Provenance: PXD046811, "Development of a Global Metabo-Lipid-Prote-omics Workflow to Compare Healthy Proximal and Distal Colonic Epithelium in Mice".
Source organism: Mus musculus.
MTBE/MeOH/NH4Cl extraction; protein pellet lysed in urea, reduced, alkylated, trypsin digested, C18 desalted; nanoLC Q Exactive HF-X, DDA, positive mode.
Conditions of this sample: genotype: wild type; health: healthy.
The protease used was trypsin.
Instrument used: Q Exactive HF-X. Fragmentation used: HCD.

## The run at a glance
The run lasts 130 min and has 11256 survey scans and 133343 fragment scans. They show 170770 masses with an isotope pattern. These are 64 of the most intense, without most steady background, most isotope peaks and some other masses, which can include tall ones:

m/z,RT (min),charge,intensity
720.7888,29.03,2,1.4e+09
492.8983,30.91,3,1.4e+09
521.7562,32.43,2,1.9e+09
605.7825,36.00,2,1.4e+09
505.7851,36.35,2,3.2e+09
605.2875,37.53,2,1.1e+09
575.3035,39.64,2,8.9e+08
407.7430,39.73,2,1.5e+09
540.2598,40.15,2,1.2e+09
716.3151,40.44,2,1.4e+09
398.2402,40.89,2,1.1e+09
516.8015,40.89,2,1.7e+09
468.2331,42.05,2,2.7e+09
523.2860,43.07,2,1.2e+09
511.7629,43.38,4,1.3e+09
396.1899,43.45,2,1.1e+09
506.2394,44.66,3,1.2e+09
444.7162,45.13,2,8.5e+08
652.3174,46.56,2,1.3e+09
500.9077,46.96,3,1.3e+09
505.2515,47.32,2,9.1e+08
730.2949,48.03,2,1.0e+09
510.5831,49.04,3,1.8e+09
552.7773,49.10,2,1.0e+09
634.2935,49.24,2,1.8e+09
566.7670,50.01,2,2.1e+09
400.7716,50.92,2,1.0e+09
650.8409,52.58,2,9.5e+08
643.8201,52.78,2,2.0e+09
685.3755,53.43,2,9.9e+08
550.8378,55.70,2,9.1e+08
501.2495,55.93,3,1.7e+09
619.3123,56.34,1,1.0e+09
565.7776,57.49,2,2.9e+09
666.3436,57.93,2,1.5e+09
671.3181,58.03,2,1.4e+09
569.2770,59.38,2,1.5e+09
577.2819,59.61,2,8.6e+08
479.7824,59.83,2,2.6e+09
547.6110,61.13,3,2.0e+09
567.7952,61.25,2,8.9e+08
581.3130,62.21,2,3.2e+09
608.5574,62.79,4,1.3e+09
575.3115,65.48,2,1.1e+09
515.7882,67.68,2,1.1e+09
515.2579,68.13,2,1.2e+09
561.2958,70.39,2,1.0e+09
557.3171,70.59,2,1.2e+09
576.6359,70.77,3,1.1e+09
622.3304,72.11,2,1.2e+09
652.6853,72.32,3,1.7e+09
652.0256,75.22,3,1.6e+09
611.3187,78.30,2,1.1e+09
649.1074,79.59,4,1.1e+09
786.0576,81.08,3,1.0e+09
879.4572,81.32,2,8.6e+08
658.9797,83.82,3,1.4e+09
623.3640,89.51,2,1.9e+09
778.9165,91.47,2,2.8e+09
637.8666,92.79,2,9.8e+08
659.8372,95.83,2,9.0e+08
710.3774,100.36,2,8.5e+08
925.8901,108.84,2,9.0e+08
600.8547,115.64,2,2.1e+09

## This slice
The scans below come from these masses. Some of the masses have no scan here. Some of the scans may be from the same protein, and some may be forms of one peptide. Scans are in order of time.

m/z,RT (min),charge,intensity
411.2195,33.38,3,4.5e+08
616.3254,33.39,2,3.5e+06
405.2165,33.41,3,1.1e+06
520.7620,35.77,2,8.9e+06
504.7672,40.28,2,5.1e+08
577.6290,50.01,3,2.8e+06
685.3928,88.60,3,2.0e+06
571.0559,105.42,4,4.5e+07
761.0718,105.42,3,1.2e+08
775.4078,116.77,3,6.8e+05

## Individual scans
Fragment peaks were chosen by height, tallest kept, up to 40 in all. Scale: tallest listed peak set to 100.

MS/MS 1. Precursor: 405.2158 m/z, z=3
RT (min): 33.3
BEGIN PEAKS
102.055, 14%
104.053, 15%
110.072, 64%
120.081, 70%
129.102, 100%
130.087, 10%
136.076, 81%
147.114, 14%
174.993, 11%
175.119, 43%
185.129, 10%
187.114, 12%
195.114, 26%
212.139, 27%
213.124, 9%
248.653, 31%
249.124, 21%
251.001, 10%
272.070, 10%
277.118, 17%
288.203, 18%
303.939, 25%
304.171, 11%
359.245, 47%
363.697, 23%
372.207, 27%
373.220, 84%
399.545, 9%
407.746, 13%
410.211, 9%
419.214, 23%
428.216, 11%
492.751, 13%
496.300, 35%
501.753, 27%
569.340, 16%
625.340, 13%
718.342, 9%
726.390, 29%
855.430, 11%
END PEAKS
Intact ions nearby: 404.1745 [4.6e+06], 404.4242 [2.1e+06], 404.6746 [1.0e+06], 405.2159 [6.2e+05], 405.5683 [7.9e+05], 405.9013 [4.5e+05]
Possible identities:
#1 T[Dehydrated]KFETEHALR, strong, 85%
From: Keratin, type I cytoskeletal 19 (Krt19, P19001) (or a close relative)
Interpreted peaks:
102.055: immonium E
110.072: immonium H
120.081: immonium F
175.119: y1
185.129: internal AL
195.114: b2-17
212.139: b2
248.653: y4^2+
249.124: internal FE-28
277.118: internal FE
288.203: y2
304.171: y5-18^2+
359.245: y3
363.697: y6^2+
399.545: precursor-17^3+
419.214: y7-18^2+
428.216: y7^2+
492.751: y8-18^2+
496.300: y4
501.753: y8^2+
625.340: y5
718.342: b6
726.390: y6
855.430: y7

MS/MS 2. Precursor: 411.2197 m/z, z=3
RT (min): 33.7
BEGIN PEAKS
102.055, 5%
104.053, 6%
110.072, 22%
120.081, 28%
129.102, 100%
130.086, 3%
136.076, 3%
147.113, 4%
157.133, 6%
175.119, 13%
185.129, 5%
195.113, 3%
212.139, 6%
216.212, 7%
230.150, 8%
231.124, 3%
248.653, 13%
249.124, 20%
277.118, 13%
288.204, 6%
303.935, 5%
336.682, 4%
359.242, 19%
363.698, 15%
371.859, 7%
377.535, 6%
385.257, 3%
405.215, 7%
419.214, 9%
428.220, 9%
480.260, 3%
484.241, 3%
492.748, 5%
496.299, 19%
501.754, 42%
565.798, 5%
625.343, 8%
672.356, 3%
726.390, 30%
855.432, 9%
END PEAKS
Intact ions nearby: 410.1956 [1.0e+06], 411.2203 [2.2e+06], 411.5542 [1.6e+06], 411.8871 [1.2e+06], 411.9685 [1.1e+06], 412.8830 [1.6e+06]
Relative to scan 1, the neutral mass is about 18.01 Da heavier. Recurring here: scan 1's y4, y4^2+, y5, y6, y6^2+, y7, y7^2+ and y8^2+. Shifted by that mass: that scan's b2 to 230.150.
Possible identities:
#1 TKFETEHALR, very strong, 99%
From: Keratin, type I cytoskeletal 19 (Krt19, P19001) (or a close relative)
Interpreted peaks:
102.055: immonium E
110.072: immonium H
120.081: immonium F
157.133: internal AL-28
175.119: y1
185.129: internal AL
212.139: b2-18
230.150: b2
248.653: y4^2+
249.124: internal FE-28
277.118: internal FE
288.204: y2
359.242: y3
363.698: y6^2+
377.535: y9^3+
405.215: precursor-18^3+
419.214: y7-18^2+
428.220: y7^2+
492.748: y8-18^2+
496.299: y4
501.754: y8^2+
565.798: y9^2+
625.343: y5
726.390: y6
855.432: y7

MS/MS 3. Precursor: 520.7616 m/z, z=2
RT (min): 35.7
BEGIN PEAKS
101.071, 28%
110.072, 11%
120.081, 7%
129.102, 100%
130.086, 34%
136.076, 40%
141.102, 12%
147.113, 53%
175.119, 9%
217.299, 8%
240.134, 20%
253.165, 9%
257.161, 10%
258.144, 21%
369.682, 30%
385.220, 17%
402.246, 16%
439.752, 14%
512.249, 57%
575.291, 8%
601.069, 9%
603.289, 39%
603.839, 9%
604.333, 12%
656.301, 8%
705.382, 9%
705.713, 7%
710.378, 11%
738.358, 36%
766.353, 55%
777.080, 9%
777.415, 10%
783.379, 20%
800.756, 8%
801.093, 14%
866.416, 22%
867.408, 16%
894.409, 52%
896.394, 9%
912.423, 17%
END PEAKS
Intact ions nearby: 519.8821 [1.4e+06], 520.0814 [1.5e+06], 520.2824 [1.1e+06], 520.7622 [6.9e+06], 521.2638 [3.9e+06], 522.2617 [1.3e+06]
Possible identities:
#1 IRDW[Dioxidation]YQK, strong, 90%
From: Keratin, type I cytoskeletal 19 (Krt19, P19001) (or a close relative)
Interpreted peaks:
101.071: immonium Q
129.102: y1-18
130.086: y1-17
136.076: immonium Y
147.113: y1
253.165: b2-17
257.161: y2-18
258.144: y2-17
385.220: b3
512.249: precursor-17^2+
575.291: a4
603.289: b4
656.301: y4
738.358: a5
766.353: b5
866.416: a6
894.409: b6

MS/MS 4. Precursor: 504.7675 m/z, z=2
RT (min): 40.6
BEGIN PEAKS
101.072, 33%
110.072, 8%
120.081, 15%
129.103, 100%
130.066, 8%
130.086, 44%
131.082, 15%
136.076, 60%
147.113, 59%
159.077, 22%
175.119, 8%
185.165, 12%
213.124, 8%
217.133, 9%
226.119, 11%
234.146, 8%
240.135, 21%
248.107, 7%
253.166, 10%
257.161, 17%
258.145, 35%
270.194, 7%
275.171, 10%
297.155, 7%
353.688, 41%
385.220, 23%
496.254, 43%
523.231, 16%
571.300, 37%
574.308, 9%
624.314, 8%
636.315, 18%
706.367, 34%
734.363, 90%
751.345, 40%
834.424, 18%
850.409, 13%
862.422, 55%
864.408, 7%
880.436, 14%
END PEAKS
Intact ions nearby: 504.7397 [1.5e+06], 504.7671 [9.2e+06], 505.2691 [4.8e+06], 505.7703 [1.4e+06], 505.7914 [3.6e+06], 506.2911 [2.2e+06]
Relative to scan 3, the neutral mass is about 31.99 Da lighter. Shared peaks include that scan's b3 and y1. Moved by the same mass: that scan's b4 to 571.300, b5 to 734.363, b6 to 862.422, y4 to 624.314.
Possible identities:
#1 IRDWYQK, very strong, 99%
From: Keratin, type I cytoskeletal 19 (Krt19, P19001) (or a close relative)
Interpreted peaks:
101.072: immonium Q
129.103: y1-18
130.086: y1-17
136.076: immonium Y
147.113: y1
253.166: b2-17
257.161: y2-18
258.145: y2-17
270.194: b2
275.171: y2
385.220: b3
496.254: precursor-17^2+
571.300: b4
624.314: y4
706.367: a5
734.363: b5
834.424: a6
862.422: b6
Probably co-isolated: SAVDLTC[Carbamidomethyl]SR (2+, m/z 504.74): b2 159.077, y1 175.119, y4 523.231, y5 636.315, y6 751.345, y7 850.409

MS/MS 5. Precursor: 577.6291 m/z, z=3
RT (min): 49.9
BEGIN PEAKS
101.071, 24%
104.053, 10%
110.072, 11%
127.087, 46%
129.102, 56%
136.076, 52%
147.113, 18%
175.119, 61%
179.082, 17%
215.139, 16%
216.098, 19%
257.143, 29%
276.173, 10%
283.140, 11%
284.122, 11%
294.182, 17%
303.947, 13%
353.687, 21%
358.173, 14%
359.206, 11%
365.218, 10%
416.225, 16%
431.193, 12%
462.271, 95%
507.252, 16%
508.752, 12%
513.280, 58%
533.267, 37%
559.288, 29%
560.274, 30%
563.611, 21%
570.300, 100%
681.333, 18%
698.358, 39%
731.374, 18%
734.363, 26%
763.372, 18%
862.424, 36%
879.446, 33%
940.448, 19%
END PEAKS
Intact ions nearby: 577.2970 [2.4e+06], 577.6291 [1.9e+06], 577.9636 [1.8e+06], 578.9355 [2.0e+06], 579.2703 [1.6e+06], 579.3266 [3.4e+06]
Possible identities:
#1 IRDWYQK[Carbamyl]QGPGPSR, strong, 90%
From: Keratin, type I cytoskeletal 19 (Krt19, P19001) (or a close relative)
Interpreted peaks:
101.071: immonium Q
127.087: b2-17^2+
136.076: immonium Y
175.119: y1
257.143: y5^2+
283.140: internal QGP
359.206: y3
416.225: y4
508.752: b7-17^2+
513.280: y5
570.300: y6
681.333: y7-17
698.358: y7
734.363: b5
862.424: b6

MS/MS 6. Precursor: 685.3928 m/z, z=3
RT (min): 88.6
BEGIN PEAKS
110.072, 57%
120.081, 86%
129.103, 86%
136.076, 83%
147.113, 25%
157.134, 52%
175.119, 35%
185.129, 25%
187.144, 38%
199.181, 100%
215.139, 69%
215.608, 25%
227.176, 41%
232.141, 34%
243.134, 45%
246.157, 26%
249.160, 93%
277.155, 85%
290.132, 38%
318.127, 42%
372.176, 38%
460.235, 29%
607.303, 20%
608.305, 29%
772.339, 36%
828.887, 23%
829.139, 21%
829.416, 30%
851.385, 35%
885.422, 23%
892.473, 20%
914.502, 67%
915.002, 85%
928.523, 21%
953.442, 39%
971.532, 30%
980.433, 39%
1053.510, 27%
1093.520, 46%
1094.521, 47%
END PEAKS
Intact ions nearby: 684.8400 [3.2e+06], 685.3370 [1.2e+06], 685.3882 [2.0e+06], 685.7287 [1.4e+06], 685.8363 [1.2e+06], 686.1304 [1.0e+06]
Possible identities:
#1 ILGATIDNSKIVLQIDNAR, weak, 60%
From: Keratin, type I cytoskeletal 19 (Krt19, P19001) (or a close relative), if the peptide is right
Interpreted peaks:
175.119: y1
199.181: a2
227.176: b2
246.157: y2
914.502: y17^2+
915.002: y17^2+ 13C
928.523: y8

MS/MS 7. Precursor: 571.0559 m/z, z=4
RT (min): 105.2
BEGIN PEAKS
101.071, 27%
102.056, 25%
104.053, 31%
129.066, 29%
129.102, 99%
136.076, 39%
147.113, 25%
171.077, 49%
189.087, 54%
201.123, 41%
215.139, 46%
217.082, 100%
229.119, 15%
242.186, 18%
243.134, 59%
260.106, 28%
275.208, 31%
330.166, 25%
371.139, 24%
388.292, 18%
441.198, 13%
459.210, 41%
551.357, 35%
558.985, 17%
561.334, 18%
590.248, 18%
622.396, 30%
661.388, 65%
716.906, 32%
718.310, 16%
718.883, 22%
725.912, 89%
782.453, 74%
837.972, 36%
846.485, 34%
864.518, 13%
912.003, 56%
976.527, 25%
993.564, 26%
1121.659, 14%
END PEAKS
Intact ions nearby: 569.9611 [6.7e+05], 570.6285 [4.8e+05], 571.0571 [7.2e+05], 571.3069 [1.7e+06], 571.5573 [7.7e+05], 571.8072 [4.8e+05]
Possible identities:
#1 TDLEMQIESLKEELAYLKK, very strong, 99%
From: Keratin, type I cytoskeletal 19 (Krt19, P19001) (or a close relative)
Interpreted peaks:
101.071: immonium Q
102.056: immonium E
104.053: immonium M
129.102: y1-18
136.076: immonium Y
147.113: y1
189.087: a2
201.123: internal SL
215.139: internal LE-28
217.082: b2
229.119: internal DL
242.186: internal LK
243.134: internal LE
260.106: internal MQ
275.208: y2
330.166: b3
388.292: y3
441.198: b4-18
459.210: b4
551.357: y4
561.334: y9^2+
590.248: b5
622.396: y5
661.388: y11^2+
716.906: y12-18^2+
718.310: b6
725.912: y12^2+
782.453: y13^2+
837.972: y14-17^2+
846.485: y14^2+
864.518: y7
912.003: y15^2+
976.527: y16^2+
993.564: y8
1121.659: y9

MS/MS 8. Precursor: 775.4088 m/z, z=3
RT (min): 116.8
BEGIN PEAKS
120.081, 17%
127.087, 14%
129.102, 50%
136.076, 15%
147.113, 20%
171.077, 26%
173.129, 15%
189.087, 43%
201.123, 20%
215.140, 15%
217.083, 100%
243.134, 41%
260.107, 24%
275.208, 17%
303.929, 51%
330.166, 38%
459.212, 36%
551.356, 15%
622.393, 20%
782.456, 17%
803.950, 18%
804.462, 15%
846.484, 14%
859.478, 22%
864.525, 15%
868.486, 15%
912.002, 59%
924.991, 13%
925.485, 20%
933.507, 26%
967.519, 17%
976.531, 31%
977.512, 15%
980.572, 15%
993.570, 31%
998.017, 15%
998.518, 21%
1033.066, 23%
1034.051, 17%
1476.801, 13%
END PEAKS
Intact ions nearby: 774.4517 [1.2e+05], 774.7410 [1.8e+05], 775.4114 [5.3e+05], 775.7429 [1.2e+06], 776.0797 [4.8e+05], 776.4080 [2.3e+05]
Compared with scan 7, this peptide measures about 43.01 Da heavier. The peaks in common include that scan's b3, b4, y1, y2, y4, y5, y7 and y8. Moved by the same mass, divided by the ion's charge: that scan's y13^2+ to 803.950, y15^2+ to 933.507, y16^2+ to 998.017.
Possible identities:
#1 TDLEMQIESLK[Carbamyl]EELAYLKK, weak, 55%
From: Keratin, type I cytoskeletal 19 (Krt19, P19001) (or a close relative), if the peptide is right
Interpreted peaks:
129.102: y1-18
136.076: immonium Y
147.113: y1
173.129: internal SL-28
189.087: a2
201.123: internal SL
215.140: internal LE-28
217.083: b2
243.134: internal LE
260.107: internal MQ
275.208: y2
330.166: b3
459.212: b4
551.356: y4
622.393: y5
803.950: y13^2+
859.478: y14-17^2+
864.525: y7
924.991: y15-17^2+
925.485: y15-17^2+ 13C
933.507: y15^2+
976.531: y8-17
993.570: y8
998.017: y16^2+
998.518: y16^2+ 13C
1476.801: y12-17

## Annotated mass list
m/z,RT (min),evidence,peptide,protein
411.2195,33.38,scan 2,TKFETEHALR,Krt19 (or a close relative)
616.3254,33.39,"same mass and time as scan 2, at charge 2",TKFETEHALR,Krt19 (or a close relative)
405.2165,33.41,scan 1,T[Dehydrated]KFETEHALR,Krt19 (or a close relative)
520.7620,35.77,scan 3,IRDW[Dioxidation]YQK,Krt19 (or a close relative)
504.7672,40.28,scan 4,IRDWYQK,Krt19 (or a close relative)
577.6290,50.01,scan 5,IRDWYQK[Carbamyl]QGPGPSR,Krt19 (or a close relative)
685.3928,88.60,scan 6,ILGATIDNSKIVLQIDNAR (uncertain),"Krt19 (or a close relative), if the peptide is right"
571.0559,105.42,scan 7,TDLEMQIESLKEELAYLKK,Krt19 (or a close relative)
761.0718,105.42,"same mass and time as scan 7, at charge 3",TDLEMQIESLKEELAYLKK,Krt19 (or a close relative)
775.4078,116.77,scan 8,TDLEMQIESLK[Carbamyl]EELAYLKK (uncertain),"Krt19 (or a close relative), if the peptide is right"

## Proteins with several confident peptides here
- Scans 1, 2, 3, 4, 5 and 7: 4 peptides of Keratin, type I cytoskeletal 19 (Krt19, P19001). These scans cover residues 115-128, 170-179 and 201-219 of its 403 residues. 1 of the peptides could also come from a close relative. Scans 6 and 8 may belong here too.